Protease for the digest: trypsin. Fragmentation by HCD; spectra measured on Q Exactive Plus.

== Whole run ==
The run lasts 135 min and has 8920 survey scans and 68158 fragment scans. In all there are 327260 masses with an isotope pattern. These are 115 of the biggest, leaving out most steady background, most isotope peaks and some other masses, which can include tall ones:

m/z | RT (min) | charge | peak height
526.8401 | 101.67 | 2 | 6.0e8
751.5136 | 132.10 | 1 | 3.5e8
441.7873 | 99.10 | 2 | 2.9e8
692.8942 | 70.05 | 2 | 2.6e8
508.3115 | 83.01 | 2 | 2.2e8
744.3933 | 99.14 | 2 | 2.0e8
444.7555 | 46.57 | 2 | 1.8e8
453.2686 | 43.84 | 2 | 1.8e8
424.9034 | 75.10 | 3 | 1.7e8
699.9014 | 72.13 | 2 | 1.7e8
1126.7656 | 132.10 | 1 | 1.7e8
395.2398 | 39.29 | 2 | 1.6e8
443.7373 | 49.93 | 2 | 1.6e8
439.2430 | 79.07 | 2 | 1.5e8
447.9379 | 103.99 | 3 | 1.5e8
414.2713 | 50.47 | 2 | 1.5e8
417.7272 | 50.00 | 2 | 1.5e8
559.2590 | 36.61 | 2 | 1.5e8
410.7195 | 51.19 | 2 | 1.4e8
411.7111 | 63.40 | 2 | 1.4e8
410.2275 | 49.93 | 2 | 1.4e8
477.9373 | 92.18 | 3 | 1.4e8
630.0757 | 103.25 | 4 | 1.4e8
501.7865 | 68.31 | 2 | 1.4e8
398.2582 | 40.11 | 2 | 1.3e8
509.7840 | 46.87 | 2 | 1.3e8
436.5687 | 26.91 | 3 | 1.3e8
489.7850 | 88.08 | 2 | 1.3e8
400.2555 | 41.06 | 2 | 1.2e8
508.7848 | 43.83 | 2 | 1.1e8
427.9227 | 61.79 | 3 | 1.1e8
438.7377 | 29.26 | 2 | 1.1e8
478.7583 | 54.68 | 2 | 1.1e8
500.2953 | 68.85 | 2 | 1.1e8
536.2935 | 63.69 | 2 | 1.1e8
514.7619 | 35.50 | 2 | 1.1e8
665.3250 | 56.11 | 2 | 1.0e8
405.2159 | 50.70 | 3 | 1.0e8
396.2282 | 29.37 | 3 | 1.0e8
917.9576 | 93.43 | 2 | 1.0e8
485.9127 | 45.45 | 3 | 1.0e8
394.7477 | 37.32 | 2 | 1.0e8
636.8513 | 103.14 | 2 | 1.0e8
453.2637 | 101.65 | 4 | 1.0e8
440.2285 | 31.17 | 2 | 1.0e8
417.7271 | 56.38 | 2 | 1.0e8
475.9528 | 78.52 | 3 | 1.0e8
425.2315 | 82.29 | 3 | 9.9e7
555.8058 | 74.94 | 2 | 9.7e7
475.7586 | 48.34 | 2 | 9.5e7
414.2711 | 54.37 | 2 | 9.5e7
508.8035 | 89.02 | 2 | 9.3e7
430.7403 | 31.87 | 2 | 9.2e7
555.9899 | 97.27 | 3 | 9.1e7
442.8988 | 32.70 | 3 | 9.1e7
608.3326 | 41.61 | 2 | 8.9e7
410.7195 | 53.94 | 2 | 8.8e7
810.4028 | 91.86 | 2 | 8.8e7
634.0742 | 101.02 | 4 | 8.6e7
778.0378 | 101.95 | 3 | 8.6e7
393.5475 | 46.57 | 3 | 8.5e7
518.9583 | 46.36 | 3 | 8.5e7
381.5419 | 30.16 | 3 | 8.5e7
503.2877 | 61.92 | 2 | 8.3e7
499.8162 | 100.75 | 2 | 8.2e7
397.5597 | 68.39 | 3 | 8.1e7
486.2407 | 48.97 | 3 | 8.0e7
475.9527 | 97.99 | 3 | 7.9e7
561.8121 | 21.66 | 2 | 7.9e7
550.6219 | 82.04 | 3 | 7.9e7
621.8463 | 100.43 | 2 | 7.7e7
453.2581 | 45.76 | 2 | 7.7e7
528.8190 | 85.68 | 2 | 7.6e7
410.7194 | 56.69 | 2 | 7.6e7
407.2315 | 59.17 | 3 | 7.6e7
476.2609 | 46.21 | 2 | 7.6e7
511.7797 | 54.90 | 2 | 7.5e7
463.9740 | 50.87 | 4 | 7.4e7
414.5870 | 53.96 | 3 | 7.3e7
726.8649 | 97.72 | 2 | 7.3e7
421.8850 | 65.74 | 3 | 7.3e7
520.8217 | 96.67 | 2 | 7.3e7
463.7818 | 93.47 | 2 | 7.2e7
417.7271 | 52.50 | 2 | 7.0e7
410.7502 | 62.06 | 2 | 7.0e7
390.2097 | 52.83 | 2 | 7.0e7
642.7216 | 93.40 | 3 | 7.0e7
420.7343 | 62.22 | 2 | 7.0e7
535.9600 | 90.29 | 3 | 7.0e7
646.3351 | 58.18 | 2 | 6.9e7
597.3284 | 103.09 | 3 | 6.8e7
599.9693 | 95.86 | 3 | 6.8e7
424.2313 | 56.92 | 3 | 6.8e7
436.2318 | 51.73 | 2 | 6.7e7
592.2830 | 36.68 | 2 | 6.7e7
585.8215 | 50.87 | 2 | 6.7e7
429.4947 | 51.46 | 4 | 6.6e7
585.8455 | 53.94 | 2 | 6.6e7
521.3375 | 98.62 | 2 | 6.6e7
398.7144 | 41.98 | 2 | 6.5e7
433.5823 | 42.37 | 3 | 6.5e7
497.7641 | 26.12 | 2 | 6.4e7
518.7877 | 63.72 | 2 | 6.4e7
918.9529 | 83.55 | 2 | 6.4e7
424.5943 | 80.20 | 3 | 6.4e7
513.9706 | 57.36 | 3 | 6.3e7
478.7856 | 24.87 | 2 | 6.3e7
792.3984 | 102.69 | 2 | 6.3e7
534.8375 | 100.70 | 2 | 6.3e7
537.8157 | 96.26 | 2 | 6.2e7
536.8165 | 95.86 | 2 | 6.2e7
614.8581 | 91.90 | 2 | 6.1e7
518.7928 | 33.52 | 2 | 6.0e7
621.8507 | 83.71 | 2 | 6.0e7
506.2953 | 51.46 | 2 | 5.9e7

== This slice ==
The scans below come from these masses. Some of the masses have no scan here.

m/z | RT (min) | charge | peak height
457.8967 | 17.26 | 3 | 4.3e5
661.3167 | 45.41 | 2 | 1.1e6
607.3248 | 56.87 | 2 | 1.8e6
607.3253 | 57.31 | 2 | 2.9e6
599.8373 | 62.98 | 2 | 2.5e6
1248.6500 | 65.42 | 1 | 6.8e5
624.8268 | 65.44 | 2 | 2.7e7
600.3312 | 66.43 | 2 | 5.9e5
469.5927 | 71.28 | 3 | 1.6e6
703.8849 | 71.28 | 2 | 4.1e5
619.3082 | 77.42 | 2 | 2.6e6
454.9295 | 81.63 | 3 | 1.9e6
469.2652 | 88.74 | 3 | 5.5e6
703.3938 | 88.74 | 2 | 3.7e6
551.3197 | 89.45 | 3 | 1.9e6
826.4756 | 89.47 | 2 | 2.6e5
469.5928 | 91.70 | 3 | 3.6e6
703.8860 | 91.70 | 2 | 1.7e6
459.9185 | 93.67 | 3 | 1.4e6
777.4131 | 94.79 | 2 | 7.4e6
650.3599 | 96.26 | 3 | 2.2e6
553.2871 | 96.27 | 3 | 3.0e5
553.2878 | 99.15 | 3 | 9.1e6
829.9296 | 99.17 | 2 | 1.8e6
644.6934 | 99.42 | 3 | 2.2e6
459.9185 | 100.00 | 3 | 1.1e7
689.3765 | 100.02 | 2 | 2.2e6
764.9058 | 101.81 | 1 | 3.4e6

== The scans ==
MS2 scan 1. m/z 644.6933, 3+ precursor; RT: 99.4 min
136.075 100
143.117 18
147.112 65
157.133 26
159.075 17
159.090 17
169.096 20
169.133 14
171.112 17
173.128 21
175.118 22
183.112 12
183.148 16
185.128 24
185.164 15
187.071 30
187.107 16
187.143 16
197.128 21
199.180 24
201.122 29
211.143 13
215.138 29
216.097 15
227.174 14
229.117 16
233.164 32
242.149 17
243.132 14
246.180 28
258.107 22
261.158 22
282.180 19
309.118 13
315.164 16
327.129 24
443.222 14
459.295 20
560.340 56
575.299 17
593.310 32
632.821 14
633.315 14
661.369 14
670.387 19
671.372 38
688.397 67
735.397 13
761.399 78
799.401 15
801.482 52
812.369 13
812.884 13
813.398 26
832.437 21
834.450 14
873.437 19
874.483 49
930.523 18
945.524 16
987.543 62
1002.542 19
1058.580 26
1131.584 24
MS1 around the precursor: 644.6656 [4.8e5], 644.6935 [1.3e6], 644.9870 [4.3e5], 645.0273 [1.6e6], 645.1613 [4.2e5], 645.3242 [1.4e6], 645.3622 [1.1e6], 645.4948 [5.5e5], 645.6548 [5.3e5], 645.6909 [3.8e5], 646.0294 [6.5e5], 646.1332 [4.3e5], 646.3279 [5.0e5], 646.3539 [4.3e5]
Matched peaks: y1 147.11, y2 246.18, y3^2+ 173.13, y4 459.30, y5 560.34, y6 688.40, y7 801.48, y8 930.52, y9 987.54, y10 1058.58, y13^2+ 670.39, b5 593.31, b7 761.40, b8 874.48, b9 945.52, b10 1002.54, b11 1131.58, y6-NH3 671.37, y13-H2O^2+ 661.37, b5-H2O 575.30, internal AL-CO 157.13, internal GE-CO 159.08, internal PA 169.10, internal LP-CO 183.15, internal AL 185.13, internal GE 187.07, internal LP 211.14, internal EI-CO 215.14, internal TN 216.10, internal IQ 242.15, internal EI 243.13, internal AGE 258.11, internal LPA 282.18, internal TNV 315.16, internal QTNV 443.22, Y immonium 136.08
Best candidate: MGYKLPALAGEIQTNVVK
Conf.: high
Could also be: none in contention

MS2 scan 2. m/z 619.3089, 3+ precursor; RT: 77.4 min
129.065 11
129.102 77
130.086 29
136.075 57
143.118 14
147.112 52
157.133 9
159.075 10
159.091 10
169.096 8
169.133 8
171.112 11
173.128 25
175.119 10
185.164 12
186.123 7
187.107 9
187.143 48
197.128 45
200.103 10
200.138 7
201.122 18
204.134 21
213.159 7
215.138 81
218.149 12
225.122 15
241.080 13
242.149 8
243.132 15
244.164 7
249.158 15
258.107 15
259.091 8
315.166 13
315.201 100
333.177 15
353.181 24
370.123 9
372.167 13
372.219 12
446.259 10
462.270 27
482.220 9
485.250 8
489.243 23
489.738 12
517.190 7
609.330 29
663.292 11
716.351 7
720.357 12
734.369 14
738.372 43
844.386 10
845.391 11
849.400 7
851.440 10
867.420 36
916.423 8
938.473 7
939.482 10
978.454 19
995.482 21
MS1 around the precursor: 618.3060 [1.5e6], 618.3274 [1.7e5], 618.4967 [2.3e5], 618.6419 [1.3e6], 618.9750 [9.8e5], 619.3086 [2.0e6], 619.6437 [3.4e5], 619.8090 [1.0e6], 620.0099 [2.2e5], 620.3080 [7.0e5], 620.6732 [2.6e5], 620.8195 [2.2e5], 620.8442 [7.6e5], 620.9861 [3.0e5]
Matched peaks: y1 147.11, y2 204.13, y3 333.18, y4 446.26, y5 609.33, y6 738.37, y7 851.44, y8 938.47, b3 372.17, b4 485.25, b4^2+ 243.13, b9 844.39, y1-H2O 129.10, y1-NH3 130.09, y2-H2O 186.12, y2-NH3 187.11, y3-H2O 315.17, y6-H2O 720.36, Y immonium 136.08, b9 isotope 845.39, y8 isotope 939.48
Best candidate: FSHISTGGGASLEYLEGK as its M+3 isotope
Conf.: high
Could also be: none in contention

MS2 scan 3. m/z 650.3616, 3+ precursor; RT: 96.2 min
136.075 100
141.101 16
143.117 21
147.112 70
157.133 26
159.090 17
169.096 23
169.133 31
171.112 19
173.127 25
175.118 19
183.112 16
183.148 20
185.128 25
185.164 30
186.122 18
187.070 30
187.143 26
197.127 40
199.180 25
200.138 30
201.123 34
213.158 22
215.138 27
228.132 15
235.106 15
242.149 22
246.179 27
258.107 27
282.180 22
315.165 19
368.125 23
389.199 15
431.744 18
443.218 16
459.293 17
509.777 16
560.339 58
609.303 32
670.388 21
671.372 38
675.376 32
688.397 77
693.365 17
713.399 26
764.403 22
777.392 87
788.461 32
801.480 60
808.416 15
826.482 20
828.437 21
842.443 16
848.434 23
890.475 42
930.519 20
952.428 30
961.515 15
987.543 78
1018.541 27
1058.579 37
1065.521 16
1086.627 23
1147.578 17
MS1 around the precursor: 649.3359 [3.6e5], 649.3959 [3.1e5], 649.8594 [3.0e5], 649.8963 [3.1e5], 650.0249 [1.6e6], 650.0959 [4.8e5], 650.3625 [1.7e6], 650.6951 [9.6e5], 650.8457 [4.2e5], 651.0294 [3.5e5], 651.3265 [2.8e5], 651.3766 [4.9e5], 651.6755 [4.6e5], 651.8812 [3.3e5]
Matched peaks: y1 147.11, y2 246.18, y3^2+ 173.13, y4 459.29, y5 560.34, y6 688.40, y7 801.48, y8 930.52, y9 987.54, y10 1058.58, y13^2+ 670.39, b3 368.13, b5 609.30, b7 777.39, b7^2+ 389.20, b8 890.48, b9 961.52, b10 1018.54, b10^2+ 509.78, b11 1147.58, y6-NH3 671.37, b7-CH4SO 713.40, b8-CH4SO 826.48, internal PA-CO 141.10, internal AL-CO 157.13, internal PA 169.10, internal AL 185.13, internal GE 187.07, internal IQ 242.15, internal AGE 258.11, internal LPA 282.18, internal TNV 315.17, Y immonium 136.08
Best candidate: M[+15.9949]GYKLPALAGEIQTNVVK as its M+1 isotope
Conf.: high
Could also be: none in contention

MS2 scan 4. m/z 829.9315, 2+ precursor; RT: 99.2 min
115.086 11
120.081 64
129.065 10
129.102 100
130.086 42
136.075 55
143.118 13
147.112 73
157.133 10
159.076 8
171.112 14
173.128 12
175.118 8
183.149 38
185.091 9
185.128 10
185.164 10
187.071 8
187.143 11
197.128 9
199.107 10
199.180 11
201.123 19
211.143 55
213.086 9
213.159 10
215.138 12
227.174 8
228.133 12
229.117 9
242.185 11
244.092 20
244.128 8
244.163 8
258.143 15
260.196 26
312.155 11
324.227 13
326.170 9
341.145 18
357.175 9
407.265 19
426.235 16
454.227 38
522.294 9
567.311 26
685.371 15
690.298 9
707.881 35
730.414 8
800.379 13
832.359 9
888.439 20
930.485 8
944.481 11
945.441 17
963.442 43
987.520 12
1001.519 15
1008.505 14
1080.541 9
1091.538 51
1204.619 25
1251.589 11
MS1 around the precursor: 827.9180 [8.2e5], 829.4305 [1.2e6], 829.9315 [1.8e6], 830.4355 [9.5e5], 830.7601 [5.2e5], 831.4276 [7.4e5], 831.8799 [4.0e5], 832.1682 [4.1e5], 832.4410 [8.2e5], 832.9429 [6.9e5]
Matched peaks: y1 147.11, y2 260.20, y3 407.27, y4 522.29, y6 800.38, y7 963.44, y8 1091.54, y9 1204.62, y11^2+ 707.88, b2 129.07, b3 244.09, b4 341.15, b5 454.23, b6 567.31, b11 1251.59, y1-H2O 129.10, y1-NH3 130.09, y2-H2O 242.19, a5 426.24, internal PL-CO 183.15, internal DP-CO 185.09, internal LI-CO 199.18, internal PL 211.14, internal DP 213.09, internal LI 227.17, internal PLI 324.23, internal DPL 326.17, internal PLIKYD 730.41, F immonium 120.08, Y immonium 136.08
Best candidate: AGDPLIKYDYDFLK as its M+1 isotope
Conf.: high
Could also be: none in contention

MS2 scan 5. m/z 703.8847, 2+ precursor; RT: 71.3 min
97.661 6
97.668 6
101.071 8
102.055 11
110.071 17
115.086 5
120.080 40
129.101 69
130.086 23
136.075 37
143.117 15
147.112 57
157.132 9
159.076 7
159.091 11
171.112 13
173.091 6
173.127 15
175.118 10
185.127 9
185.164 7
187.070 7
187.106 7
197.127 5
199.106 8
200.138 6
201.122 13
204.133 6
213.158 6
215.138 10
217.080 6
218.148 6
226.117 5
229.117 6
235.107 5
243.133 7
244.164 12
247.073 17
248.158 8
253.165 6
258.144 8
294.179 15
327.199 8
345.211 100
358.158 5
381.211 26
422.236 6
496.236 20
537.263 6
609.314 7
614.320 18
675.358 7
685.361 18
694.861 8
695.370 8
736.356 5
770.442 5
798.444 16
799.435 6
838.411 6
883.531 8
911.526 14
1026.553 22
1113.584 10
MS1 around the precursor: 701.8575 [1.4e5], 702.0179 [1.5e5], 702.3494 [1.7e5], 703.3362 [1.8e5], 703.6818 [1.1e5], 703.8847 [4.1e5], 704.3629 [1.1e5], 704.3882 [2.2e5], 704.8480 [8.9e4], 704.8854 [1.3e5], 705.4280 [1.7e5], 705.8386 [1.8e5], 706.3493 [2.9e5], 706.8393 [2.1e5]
Matched peaks: y1 147.11, y2 294.18, y3 381.21, y4 496.24, y5 609.31, b6 614.32, b7 685.36, b8 798.44, b9 911.53, b10 1026.55, b11 1113.58, y1-H2O 129.10, y1-NH3 130.09, b2-NH3 253.17, a8 770.44, a9 883.53, precursor-NH3^2+ 695.37, F immonium 120.08
Best candidate: LRASADAILN[+0.9840]SFK
Conf.: high
Could also be: none in contention

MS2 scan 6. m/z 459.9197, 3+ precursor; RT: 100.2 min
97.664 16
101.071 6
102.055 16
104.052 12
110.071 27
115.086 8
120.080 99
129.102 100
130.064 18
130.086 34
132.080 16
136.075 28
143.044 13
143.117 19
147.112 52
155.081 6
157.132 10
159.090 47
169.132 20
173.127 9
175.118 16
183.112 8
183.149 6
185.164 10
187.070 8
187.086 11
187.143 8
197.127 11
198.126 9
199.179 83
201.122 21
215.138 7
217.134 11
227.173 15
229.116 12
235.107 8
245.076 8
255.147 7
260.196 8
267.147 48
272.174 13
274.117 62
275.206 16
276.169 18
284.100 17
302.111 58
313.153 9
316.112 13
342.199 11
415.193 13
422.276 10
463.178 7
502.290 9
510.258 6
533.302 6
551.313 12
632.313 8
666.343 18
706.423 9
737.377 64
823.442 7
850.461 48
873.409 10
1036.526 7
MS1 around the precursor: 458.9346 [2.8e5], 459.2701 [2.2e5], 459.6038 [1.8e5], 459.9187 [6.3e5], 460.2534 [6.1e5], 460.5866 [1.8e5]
Matched peaks: y1 147.11, y2 275.21, y3 422.28, y4 551.31, y5 666.34, y6 737.38, y7 850.46, y8 1036.53, b2 227.17, b3 342.20, y1-H2O 129.10, y1-NH3 130.09, y4-H2O 533.30, y8-NH3^2+ 510.26, a2 199.18, internal AD 187.07, internal ID-CO 201.12, internal ID 229.12, internal DE 245.08, internal DW-CO 274.12, internal FK 276.17, internal DW 302.11, internal ADE 316.11, internal IDW 415.19, internal ADEF 463.18, E immonium 102.06, F immonium 120.08, W immonium 159.09
Best candidate: IIDWLADEFKK
Conf.: high
Could also be: none in contention

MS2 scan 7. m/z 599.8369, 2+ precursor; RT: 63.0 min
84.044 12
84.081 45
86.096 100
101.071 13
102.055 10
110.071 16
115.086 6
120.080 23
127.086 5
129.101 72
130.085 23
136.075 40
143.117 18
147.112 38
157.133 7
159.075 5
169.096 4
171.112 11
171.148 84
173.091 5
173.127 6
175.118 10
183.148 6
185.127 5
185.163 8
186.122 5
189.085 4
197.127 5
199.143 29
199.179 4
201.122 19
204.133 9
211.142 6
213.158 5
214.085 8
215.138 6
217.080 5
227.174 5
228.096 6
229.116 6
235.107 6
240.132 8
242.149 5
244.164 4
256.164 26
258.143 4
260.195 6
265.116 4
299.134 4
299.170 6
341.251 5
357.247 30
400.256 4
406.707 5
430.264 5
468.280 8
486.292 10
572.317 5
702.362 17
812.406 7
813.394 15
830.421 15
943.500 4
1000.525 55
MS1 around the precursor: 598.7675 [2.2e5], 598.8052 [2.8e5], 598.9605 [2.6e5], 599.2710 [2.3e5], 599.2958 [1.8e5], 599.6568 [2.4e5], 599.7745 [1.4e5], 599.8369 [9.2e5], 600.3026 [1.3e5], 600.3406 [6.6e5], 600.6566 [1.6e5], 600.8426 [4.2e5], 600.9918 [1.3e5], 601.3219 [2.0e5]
Matched peaks: y1 147.11, y2 260.20, y3 357.25, y4 486.29, y6 702.36, y7 830.42, y8 943.50, y9 1000.53, b2 199.14, b3 256.16, y1-H2O 129.10, y1-NH3 130.09, y4-H2O 468.28, y7-H2O 812.41, y7-NH3 813.39, y7-H2O^2+ 406.71, a2 171.15, internal GL-CO 143.12, internal GL 171.11, internal PL-CO 183.15, internal TD-CO 189.09, internal PL 211.14, internal TD 217.08, internal LQ 242.15, internal GLQ 299.17, E-H2O immonium 84.04, K-NH3 immonium 84.08, L/I immonium 86.10, Q immonium 101.07, E immonium 102.06
Best candidate: VVGLQTDEPLK
Conf.: high
Could also be: none in contention

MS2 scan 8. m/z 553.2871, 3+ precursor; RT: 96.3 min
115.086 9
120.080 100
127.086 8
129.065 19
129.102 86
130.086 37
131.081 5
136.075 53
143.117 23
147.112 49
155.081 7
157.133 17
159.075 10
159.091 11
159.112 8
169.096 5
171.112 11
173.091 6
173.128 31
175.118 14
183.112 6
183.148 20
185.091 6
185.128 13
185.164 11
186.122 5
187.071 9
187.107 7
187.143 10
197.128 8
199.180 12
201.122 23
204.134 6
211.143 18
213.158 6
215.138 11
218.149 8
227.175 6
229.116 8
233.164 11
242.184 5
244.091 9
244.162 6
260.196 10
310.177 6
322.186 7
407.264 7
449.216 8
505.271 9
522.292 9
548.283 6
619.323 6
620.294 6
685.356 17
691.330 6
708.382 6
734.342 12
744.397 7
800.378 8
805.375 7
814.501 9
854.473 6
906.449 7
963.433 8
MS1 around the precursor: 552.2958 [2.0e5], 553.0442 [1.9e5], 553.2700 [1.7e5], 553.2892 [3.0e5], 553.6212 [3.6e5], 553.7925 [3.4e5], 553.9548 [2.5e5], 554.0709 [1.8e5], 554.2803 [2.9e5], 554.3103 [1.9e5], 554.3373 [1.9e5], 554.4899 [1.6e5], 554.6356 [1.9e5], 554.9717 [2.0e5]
Matched peaks: y1 147.11, y2 260.20, y3 407.26, y3^2+ 204.13, y4 522.29, y5 685.36, y6 800.38, y7 963.43, b2 129.07, b3 244.09, y1-H2O 129.10, y1-NH3 130.09, y2-H2O 242.18, y4-NH3 505.27, F immonium 120.08, Y immonium 136.08
Best candidate: AGDPLIKYDYDFLK
Conf.: high
Could also be: none in contention

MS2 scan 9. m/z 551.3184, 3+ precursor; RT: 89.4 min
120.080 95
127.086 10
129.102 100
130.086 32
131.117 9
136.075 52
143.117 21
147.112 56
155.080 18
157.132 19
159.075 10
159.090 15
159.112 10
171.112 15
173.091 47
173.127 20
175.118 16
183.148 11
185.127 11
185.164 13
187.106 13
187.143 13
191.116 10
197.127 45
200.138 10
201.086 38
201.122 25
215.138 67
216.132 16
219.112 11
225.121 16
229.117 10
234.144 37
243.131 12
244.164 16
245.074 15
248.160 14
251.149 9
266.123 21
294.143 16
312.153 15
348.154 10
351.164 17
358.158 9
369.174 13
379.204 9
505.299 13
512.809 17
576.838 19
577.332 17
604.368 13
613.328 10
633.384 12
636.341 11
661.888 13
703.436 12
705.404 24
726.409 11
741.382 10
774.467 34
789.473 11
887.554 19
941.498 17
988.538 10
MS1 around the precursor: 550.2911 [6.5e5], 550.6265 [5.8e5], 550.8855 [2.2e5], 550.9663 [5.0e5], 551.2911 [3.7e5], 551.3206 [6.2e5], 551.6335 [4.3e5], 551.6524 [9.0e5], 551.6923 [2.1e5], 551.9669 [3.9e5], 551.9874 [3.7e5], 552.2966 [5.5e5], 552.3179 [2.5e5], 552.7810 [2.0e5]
Matched peaks: y1 147.11, y2 234.14, y5 505.30, y6 604.37, y7 703.44, y8 774.47, y9 887.55, y10^2+ 512.81, y12^2+ 576.84, y13^2+ 633.38, y14^2+ 661.89, y15^2+ 705.40, b2 243.13, y1-H2O 129.10, y1-NH3 130.09, y2-H2O 216.13, b2-H2O 225.12, b3-H2O 312.15, b4-H2O 369.17, a2 215.14, internal GAH 266.12
Best candidate: ELSGLGAHIAVVTAVSK
Conf.: high
Could also be: none in contention

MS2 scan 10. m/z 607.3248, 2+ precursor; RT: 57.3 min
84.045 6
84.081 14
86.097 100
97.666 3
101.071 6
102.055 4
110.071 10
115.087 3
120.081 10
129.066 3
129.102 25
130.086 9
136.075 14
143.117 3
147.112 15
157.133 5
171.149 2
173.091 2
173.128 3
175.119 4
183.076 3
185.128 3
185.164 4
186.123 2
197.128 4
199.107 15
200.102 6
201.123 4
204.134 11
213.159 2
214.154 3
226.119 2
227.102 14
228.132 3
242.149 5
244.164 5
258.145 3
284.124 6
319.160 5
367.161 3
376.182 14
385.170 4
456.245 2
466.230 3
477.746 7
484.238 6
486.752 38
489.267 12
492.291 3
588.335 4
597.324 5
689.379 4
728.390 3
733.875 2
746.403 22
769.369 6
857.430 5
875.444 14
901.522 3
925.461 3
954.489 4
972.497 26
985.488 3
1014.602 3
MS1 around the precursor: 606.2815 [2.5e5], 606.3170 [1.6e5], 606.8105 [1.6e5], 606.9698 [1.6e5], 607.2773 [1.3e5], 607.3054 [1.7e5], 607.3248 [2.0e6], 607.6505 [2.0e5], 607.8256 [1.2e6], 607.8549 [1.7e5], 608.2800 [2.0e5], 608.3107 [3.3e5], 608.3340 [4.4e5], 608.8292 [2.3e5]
Matched peaks: y1 147.11, y2 204.13, y3 319.16, y4 376.18, y5 489.27, y6 588.34, y7 689.38, y8 746.40, y9 875.44, y10 972.50, y10^2+ 486.75, b2 129.07, b3 242.15, y1-H2O 129.10, y1-NH3 130.09, y2-H2O 186.12, y8-H2O 728.39, y9-H2O 857.43, y10-H2O 954.49, y10-H2O^2+ 477.75, a2 101.07, a3 214.15, internal AI-CO 157.13, internal TV-CO 173.13, internal AI 185.13, internal VI-CO 185.16, internal PE-CO 199.11, internal TV 201.12, internal VI 213.16, internal PE 227.10, internal GTV 258.15, internal PEG 284.12, internal PEGT 385.17, internal PEGTV 484.24, internal PEGTVI 597.32, E-H2O immonium 84.05, K-NH3 immonium 84.08, L/I immonium 86.10, E immonium 102.06
Best candidate: GAIPEGTVIGDGK
Conf.: high
Could also be: none in contention

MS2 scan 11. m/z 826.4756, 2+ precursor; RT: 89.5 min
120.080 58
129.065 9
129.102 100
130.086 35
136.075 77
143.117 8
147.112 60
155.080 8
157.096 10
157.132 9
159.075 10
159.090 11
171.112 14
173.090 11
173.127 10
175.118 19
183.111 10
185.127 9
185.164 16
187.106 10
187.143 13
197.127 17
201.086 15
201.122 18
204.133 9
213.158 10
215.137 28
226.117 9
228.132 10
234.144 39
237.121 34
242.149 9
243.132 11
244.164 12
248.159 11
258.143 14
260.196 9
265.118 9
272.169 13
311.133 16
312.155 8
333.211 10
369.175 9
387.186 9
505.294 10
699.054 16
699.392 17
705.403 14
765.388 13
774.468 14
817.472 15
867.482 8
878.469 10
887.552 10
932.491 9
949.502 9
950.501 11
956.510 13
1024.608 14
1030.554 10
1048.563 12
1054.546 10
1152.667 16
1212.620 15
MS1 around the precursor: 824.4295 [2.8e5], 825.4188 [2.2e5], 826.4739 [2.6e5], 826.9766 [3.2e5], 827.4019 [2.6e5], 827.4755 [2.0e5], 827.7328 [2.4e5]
The same neutral mass as scan 9, in a different charge state and at about the same time. The peaks in common include scan 9's b2, y1, y2, y5, y8, y9 and y15^2+.
Matched peaks: y1 147.11, y2 234.14, y3 333.21, y5 505.29, y8 774.47, y9 887.55, y10 1024.61, y12 1152.67, y15^2+ 705.40, b2 243.13, b4 387.19, b8 765.39, b9 878.47, b10 949.50, b11 1048.56, y1-H2O 129.10, y1-NH3 130.09, b3-H2O 312.16, b4-H2O 369.18, b11-H2O 1030.55, a2 215.14, internal GLG 228.13, internal LGA 242.15, internal LSG 258.14
Best candidate: ELSGLGAHIAVVTAVSK
Conf.: high
Could also be: none in contention

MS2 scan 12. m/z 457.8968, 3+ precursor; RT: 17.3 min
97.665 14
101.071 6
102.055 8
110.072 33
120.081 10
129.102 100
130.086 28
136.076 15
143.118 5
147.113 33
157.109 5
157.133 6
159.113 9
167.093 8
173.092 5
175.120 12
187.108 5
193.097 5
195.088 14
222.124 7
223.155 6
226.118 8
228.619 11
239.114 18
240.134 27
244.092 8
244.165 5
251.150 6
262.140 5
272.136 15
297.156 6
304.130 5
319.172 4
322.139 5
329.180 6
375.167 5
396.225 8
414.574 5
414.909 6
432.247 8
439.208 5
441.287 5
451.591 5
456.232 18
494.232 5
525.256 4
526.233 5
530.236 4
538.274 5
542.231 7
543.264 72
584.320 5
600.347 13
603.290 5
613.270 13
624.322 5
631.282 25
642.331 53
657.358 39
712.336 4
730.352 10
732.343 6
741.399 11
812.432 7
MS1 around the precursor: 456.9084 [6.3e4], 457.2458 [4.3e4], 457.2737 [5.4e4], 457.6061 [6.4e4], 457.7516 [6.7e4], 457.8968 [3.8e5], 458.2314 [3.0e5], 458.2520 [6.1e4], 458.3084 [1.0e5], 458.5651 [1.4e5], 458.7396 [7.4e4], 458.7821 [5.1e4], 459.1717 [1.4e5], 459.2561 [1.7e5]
Matched peaks: y3 319.17, y4 456.23, y4^2+ 228.62, y5 543.26, y5^2+ 272.14, y6 642.33, y7 741.40, y8 812.43, b2 239.11, b6 631.28, b7 730.35, y4-NH3 439.21, y5-H2O 525.26, y5-NH3 526.23, y6-H2O 624.32, b5-H2O 542.23, b6-H2O 613.27, b7-H2O 712.34, a6 603.29, internal VS-CO 159.11, internal HG-CO 167.09, internal TA 173.09, internal VS 187.11, internal HG 195.09, internal GYT-H2O 304.13, internal GYT 322.14, H immonium 110.07, Y immonium 136.08
Best candidate: THGYTAVVSHRSG
Conf.: high
Could also be: none in contention

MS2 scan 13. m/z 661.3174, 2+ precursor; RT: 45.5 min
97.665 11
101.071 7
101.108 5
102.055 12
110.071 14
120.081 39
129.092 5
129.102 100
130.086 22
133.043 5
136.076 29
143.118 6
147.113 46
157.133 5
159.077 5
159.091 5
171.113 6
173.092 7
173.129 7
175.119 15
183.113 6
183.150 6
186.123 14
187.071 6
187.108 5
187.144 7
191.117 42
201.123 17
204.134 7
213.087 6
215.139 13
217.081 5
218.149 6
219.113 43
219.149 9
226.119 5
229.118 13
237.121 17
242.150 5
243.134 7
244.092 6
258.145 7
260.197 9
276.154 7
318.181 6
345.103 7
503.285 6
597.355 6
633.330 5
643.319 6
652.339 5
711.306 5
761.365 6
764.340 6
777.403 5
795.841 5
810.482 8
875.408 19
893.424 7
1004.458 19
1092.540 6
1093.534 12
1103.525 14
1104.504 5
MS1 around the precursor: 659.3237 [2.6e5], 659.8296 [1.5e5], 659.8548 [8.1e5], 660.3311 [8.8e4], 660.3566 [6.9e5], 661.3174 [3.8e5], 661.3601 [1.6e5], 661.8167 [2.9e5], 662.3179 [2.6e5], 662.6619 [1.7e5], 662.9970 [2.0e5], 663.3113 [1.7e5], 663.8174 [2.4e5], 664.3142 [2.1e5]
Matched peaks: y1 147.11, y2 276.15, y4 503.29, y6 761.37, y7 875.41, y8 1004.46, y9 1103.53, b2 219.11, b3 318.18, y1-H2O 129.10, y1-NH3 130.09, y2-H2O 258.15, a2 191.12, K immonium 101.11, E immonium 102.06, F immonium 120.08
Best candidate: AFVENEENIEK
Conf.: high
Could also be: none in contention

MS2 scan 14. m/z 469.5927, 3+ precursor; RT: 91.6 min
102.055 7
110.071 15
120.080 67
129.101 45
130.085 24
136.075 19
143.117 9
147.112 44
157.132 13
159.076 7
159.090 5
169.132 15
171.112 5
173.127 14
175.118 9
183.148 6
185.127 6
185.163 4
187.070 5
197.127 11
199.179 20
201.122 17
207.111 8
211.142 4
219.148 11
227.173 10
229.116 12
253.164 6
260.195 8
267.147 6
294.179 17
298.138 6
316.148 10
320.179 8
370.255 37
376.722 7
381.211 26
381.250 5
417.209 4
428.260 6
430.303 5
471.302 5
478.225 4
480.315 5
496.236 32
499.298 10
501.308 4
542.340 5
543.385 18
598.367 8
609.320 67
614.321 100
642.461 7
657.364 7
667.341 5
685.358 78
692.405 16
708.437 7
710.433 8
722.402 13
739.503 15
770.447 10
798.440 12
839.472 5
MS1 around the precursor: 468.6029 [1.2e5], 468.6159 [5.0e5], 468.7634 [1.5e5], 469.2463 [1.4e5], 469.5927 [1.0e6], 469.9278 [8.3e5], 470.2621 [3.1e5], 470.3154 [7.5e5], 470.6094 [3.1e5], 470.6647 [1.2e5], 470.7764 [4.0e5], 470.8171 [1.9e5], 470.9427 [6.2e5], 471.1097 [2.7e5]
Same neutral mass as scan 5, at another charge, but 20 min later. Shared peaks include scan 5's b6, b7, b8, y1, y2, y3, y4 and y5.
Matched peaks: y1 147.11, y2 294.18, y3 381.21, y4 496.24, y5 609.32, y6 722.40, b4 428.26, b5 499.30, b6 614.32, b7 685.36, b8 798.44, y1-H2O 129.10, y1-NH3 130.09, y4-H2O 478.23, b2-NH3 253.16, b7-H2O 667.34, a5 471.30, a7 657.36, a8 770.45, internal AI-CO 157.13, internal AS 159.08, internal AI 185.13, internal AD 187.07, internal IL-CO 199.18, internal LN[+0.9840]-CO 201.12, internal IL 227.17, internal LN[+0.9840] 229.12, internal LN[+0.9840]S-H2O 298.14, internal LN[+0.9840]S 316.15, F immonium 120.08
Best candidate: LRASADAILN[+0.9840]SFK
Conf.: high
Could also be: none in contention

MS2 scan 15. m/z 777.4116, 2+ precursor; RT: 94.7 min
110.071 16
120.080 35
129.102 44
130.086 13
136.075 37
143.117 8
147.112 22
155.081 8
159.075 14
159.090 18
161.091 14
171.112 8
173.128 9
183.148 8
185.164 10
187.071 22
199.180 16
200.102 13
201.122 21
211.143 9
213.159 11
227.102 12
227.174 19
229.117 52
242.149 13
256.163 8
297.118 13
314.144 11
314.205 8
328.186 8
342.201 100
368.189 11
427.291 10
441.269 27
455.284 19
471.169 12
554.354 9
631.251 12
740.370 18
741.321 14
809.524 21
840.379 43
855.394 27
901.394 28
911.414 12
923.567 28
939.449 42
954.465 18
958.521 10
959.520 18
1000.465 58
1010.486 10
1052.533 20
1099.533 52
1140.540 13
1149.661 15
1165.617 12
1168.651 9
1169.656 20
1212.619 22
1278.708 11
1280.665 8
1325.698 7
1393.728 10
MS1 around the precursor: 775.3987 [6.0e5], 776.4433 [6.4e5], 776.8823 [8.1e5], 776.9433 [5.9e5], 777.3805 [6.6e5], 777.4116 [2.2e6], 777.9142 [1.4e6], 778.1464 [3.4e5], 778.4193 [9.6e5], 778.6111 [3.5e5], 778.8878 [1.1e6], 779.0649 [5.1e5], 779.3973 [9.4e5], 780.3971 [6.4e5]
Matched peaks: y2 161.09, y6 631.25, y8 901.39, y9 1000.47, y10 1099.53, y11 1212.62, y12 1325.70, b2 229.12, b3 342.20, b4 455.28, b5 554.35, b7 809.52, b8 923.57, b10 1149.66, b11 1278.71, b12 1393.73, a2 201.12, a3 314.21, a4 427.29, internal DLLV 441.27, internal PEED 471.17
Best candidate: IDLLVVRNPEEDAA
Conf.: high
Could also be: none in contention

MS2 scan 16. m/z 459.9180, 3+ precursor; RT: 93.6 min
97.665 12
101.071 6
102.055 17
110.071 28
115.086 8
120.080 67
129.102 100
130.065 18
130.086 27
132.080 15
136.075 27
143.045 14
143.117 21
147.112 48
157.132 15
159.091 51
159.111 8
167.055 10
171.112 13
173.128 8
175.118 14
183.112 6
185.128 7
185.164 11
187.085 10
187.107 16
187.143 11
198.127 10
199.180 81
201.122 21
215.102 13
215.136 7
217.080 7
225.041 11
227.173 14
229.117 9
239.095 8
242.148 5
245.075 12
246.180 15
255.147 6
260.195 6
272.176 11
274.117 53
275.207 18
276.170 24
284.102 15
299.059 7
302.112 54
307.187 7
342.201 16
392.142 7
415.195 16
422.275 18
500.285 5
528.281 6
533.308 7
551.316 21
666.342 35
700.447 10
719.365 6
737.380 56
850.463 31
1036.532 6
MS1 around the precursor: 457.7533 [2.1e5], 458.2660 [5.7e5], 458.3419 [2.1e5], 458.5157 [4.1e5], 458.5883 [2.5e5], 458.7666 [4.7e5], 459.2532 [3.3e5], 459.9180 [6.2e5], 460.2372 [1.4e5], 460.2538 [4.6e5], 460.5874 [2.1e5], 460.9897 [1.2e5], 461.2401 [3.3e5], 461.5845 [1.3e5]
Same precursor as scan 6, but 7 min earlier. Recurring here: scan 6's y1, y2, y3, y4, y5, y6, y7 and y8.
Matched peaks: y1 147.11, y2 275.21, y3 422.28, y4 551.32, y5 666.34, y6 737.38, y7 850.46, y8 1036.53, b2 227.17, b3 342.20, b4 528.28, y1-H2O 129.10, y1-NH3 130.09, y4-H2O 533.31, y6-H2O 719.37, a2 199.18, a4 500.29, internal LA-CO 157.13, internal LA 185.13, internal ID-CO 201.12, internal DE-CO 217.08, internal ID 229.12, internal DE 245.08, internal DW-CO 274.12, internal FK 276.17, internal DW 302.11, internal DEF 392.14, internal IDW 415.20, E immonium 102.06, F immonium 120.08, W immonium 159.09
Best candidate: IIDWLADEFKK
Conf.: high
Could also be: none in contention

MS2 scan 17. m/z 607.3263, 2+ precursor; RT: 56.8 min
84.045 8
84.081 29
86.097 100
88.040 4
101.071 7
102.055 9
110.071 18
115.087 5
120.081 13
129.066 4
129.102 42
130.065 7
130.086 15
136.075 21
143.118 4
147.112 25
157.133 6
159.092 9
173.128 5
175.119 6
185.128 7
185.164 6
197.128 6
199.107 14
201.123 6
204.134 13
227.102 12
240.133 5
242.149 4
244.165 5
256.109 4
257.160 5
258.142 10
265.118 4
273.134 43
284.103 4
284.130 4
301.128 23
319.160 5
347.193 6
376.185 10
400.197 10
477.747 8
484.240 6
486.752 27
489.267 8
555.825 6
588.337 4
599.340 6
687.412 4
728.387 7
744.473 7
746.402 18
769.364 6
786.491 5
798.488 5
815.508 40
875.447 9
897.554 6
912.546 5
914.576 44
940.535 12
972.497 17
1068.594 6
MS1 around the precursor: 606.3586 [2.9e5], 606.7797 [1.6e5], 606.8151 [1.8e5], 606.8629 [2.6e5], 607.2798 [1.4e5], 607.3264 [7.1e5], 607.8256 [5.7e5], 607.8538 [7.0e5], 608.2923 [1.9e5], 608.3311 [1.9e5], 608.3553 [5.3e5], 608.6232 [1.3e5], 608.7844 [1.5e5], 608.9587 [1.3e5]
The same precursor as scan 10. Recurring here: scan 10's y3, y4, y5, y6, y8, y9, y10 and y10^2+.
Matched peaks: y1 147.11, y2 204.13, y3 319.16, y4 376.19, y5 489.27, y6 588.34, y8 746.40, y9 875.45, y10 972.50, y10^2+ 486.75, b2 129.07, b3 242.15, y1-H2O 129.10, y1-NH3 130.09, y8-H2O 728.39, y10-H2O^2+ 477.75, a2 101.07, internal GTV-H2O 240.13, internal GTV 258.14, internal PEGTV 484.24, E-H2O immonium 84.05, K-NH3 immonium 84.08, L/I immonium 86.10, D immonium 88.04, E immonium 102.06
Best candidate: GAIPEGTVIGDGK
Conf.: high
Could also be: none in contention

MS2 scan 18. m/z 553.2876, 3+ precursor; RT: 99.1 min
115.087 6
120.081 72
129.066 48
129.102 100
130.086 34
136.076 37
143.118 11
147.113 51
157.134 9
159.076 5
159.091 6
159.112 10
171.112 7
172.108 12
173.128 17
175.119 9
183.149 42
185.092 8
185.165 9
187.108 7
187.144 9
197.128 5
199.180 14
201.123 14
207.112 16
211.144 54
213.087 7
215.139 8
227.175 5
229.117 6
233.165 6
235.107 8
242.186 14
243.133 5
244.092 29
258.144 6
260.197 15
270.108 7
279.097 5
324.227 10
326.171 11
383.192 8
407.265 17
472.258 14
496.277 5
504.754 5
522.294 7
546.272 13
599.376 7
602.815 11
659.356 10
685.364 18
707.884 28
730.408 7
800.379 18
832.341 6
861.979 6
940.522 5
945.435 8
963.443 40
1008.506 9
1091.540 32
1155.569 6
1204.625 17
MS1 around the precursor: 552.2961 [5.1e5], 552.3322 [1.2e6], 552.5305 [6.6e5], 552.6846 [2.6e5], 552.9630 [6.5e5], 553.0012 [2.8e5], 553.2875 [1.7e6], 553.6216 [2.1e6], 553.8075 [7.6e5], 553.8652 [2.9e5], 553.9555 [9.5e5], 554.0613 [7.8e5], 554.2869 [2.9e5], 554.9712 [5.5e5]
The same precursor as scan 8, but 3 min later. Recurring here: that scan's b2, b3, y1, y2, y3, y4, y6 and y7.
Matched peaks: y1 147.11, y2 260.20, y3 407.27, y4 522.29, y6 800.38, y7 963.44, y8 1091.54, y8^2+ 546.27, y9 1204.63, y9^2+ 602.82, y10^2+ 659.36, y11^2+ 707.88, y11^3+ 472.26, b2 129.07, b3 244.09, y1-H2O 129.10, y1-NH3 130.09, y2-H2O 242.19, y7-H2O 945.44, internal PL-CO 183.15, internal DP-CO 185.09, internal LI-CO 199.18, internal PL 211.14, internal DP 213.09, internal LI 227.18, internal GDP 270.11, internal YD 279.10, internal PLI 324.23, internal DPL 326.17, internal GDPL 383.19, internal PLIKYD 730.41, F immonium 120.08, Y immonium 136.08
Best candidate: AGDPLIKYDYDFLK
Conf.: high
Could also be: none in contention

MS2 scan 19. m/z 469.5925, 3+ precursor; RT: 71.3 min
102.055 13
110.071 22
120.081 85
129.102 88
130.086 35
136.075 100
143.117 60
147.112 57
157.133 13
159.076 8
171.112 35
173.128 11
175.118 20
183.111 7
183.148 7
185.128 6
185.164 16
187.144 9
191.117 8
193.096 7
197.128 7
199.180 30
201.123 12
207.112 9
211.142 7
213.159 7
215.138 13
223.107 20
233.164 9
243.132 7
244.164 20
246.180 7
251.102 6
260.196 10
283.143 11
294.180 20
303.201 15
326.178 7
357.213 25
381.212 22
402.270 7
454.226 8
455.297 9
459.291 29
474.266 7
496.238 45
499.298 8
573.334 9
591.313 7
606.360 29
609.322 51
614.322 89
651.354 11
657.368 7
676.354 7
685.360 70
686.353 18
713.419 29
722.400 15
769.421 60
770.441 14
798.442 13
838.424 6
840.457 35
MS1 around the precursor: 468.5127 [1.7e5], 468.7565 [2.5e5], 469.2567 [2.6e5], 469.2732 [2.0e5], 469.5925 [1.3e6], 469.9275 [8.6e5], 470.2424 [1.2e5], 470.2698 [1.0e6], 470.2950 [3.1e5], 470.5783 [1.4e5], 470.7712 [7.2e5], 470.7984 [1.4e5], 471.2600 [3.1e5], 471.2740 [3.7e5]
Same precursor as scan 14, but 20 min earlier. The peaks in common include that scan's b7, b8, y1, y2, y3, y4, y5 and y6.
Matched peaks: y1 147.11, y2 294.18, y3 381.21, y4 496.24, y5 609.32, y6 722.40, b5 499.30, b6 614.32, b7 685.36, b8 798.44, y1-H2O 129.10, y1-NH3 130.09, y5-H2O 591.31, a7 657.37, F immonium 120.08
Best candidate: LRASADAILN[+0.9840]SFK
Conf.: high
Could also be: none in contention

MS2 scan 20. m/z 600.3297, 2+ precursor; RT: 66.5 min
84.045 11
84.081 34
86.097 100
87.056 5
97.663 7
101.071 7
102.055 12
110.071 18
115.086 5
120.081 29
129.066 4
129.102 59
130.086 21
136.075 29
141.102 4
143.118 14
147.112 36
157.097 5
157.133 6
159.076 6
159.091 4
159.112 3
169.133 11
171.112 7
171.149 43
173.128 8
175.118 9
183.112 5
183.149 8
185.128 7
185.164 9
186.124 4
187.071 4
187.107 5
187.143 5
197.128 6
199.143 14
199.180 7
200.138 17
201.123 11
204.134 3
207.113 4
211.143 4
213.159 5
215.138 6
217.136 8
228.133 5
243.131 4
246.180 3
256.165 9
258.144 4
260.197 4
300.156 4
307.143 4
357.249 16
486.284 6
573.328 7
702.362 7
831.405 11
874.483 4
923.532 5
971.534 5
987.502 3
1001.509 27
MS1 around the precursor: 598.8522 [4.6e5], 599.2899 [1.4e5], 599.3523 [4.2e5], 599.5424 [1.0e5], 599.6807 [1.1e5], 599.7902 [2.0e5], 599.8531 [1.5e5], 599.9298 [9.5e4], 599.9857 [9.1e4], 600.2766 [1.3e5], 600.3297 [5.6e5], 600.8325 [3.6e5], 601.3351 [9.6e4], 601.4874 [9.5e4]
Against scan 7, this peptide measures about 0.99 Da heavier. Recurring here: scan 7's b2, b3, y1, y2, y3 and y6. Moved by the same mass: scan 7's y7 to 831.41, y9 to 1001.51.
Matched peaks: y1 147.11, y2 260.20, y3 357.25, y6 702.36, y7 831.41, y9 1001.51, b2 199.14, b3 256.17, y1-H2O 129.10, y1-NH3 130.09, a2 171.15, internal GLQ[+0.9840] 300.16, E-H2O immonium 84.05, K-NH3 immonium 84.08, L/I immonium 86.10, E immonium 102.06
Best candidate: VVGLQ[+0.9840]TDEPLK
Conf.: high
Could also be: none in contention

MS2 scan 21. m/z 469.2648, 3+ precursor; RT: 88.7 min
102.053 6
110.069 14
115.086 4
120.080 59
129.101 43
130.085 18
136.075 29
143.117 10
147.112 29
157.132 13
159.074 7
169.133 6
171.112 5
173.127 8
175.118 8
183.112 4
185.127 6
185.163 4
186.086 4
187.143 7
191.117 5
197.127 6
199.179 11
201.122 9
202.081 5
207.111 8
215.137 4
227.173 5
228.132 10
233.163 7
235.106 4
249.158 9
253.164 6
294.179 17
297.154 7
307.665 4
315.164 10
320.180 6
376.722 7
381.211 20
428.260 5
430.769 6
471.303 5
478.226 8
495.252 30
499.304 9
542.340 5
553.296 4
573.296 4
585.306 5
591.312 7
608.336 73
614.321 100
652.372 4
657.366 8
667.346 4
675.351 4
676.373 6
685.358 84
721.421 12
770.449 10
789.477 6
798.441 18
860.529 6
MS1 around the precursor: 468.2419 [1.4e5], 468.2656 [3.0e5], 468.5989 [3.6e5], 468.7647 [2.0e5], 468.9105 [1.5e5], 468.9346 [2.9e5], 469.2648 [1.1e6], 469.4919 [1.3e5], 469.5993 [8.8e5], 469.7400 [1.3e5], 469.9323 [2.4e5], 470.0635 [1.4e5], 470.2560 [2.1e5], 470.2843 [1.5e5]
Against scan 5, the neutral mass is about 0.98 Da lighter. The peaks in common include that scan's b6, b7, b8, y1, y2 and y3. Shifted by that mass: that scan's y4 to 495.25, y5 to 608.34.
Matched peaks: y1 147.11, y2 294.18, y3 381.21, y4 495.25, y5 608.34, y6 721.42, b4 428.26, b6 614.32, b6^2+ 307.67, b7 685.36, b8 798.44, y1-H2O 129.10, y1-NH3 130.09, y4-NH3 478.23, y5-NH3 591.31, b2-NH3 253.16, b7-H2O 667.35, a7 657.37, a8 770.45, internal AI-CO 157.13, internal AS 159.07, internal AI 185.13, internal IL-CO 199.18, internal NS 202.08, internal SF-CO 207.11, internal IL 227.17, internal LN 228.13, internal SF 235.11, internal LNS-H2O 297.15, internal LNS 315.16, F immonium 120.08
Best candidate: LRASADAILNSFK
Conf.: high
Could also be: none in contention

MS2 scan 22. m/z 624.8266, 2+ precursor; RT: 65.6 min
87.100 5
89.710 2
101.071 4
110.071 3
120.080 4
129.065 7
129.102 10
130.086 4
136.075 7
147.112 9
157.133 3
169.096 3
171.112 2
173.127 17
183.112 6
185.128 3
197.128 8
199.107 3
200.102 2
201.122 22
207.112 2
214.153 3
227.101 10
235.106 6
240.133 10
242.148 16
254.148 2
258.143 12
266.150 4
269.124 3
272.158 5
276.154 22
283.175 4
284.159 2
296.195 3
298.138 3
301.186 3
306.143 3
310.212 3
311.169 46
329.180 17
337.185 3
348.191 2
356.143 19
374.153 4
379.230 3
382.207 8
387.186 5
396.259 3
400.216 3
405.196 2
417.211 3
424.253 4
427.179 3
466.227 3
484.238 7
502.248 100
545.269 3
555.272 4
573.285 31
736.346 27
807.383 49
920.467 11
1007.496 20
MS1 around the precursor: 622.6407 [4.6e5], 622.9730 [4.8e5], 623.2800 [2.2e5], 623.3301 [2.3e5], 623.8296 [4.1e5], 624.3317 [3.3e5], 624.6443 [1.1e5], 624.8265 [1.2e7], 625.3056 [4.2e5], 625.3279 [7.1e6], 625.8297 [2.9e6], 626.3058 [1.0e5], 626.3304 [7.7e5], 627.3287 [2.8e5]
Matched peaks: y1 147.11, y2 276.15, y3 405.20, y4 502.25, y5 573.29, y6 736.35, y7 807.38, y8 920.47, y9 1007.50, b2 129.07, b3 242.15, b4 329.18, y1-H2O 129.10, y1-NH3 130.09, y2-H2O 258.14, y3-H2O 387.19, y4-H2O 484.24, y5-H2O 555.27, b4-H2O 311.17, b5-H2O 424.25, a2 101.07, a3 214.15, a4 301.19, internal AI-CO 157.13, internal AP 169.10, internal IS-CO 173.13, internal IS-H2O 183.11, internal AI 185.13, internal PE-CO 199.11, internal IS 201.12, internal AY-CO 207.11, internal PE 227.10, internal AY 235.11, internal AIS-H2O 254.15, internal AIS 272.16, internal APE 298.14, internal AYA 306.14, internal IAY 348.19, internal PEE 356.14, internal APEE 427.18, Y immonium 136.08
Best candidate: GAISIAYAPEEK
Conf.: high
Could also be: none in contention

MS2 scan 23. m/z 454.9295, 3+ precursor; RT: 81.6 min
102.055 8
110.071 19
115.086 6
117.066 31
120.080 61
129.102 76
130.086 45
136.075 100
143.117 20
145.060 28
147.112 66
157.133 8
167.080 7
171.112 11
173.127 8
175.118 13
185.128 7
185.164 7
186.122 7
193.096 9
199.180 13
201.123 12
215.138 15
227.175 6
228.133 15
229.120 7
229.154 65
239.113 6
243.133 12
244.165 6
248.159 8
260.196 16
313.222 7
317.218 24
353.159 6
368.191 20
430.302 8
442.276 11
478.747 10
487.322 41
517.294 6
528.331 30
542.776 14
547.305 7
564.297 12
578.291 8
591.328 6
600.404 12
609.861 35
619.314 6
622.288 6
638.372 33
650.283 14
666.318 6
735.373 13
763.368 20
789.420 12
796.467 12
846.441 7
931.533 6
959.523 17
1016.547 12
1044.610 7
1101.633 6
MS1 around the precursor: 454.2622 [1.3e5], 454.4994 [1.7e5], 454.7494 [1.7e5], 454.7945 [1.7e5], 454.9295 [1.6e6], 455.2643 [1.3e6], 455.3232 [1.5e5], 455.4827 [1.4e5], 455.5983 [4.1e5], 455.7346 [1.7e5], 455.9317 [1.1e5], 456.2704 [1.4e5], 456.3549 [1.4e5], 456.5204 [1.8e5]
Matched peaks: y1 147.11, y2 260.20, y3 317.22, y4 430.30, y5 487.32, y5^2+ 244.17, y6 600.40, y10^2+ 528.33, y11^2+ 609.86, y12^2+ 638.37, b2 145.06, b6 650.28, b7 763.37, y1-H2O 129.10, y1-NH3 130.09, a2 117.07, a6 622.29, a7 735.37, internal IG-CO 143.12, internal IG 171.11, internal LI-CO 199.18, internal EL-CO 215.14, internal LI 227.18, internal GLG 228.13, internal EL 243.13, E immonium 102.06, Y immonium 136.08
Best candidate: SGYGRELIGLGLK
Conf.: high
Could also be: none in contention

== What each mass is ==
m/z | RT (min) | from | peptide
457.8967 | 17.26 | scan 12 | THGYTAVVSHRSG
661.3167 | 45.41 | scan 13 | AFVENEENIEK
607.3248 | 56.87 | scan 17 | GAIPEGTVIGDGK
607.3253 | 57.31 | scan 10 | GAIPEGTVIGDGK
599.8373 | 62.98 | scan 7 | VVGLQTDEPLK
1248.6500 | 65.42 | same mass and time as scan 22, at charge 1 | GAISIAYAPEEK
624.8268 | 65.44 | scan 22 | GAISIAYAPEEK
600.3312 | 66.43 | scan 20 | VVGLQ[+0.9840]TDEPLK
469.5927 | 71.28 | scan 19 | LRASADAILN[+0.9840]SFK
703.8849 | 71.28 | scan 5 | LRASADAILN[+0.9840]SFK
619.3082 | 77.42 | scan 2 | FSHISTGGGASLEYLEGK as its M+3 isotope
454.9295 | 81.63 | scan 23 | SGYGRELIGLGLK
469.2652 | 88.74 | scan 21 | LRASADAILNSFK
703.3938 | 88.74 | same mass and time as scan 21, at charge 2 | LRASADAILNSFK
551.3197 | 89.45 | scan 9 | ELSGLGAHIAVVTAVSK
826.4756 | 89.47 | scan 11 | ELSGLGAHIAVVTAVSK
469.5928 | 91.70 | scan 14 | LRASADAILN[+0.9840]SFK
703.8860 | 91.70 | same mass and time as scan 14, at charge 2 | LRASADAILN[+0.9840]SFK
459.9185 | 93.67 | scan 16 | IIDWLADEFKK
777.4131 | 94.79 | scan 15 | IDLLVVRNPEEDAA
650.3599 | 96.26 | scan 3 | M[+15.9949]GYKLPALAGEIQTNVVK as its M+1 isotope
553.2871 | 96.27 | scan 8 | AGDPLIKYDYDFLK
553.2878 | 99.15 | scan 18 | AGDPLIKYDYDFLK
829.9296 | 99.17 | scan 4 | AGDPLIKYDYDFLK as its M+1 isotope
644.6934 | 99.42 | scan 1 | MGYKLPALAGEIQTNVVK
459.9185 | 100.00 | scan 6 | IIDWLADEFKK
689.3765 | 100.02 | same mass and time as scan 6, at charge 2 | IIDWLADEFKK
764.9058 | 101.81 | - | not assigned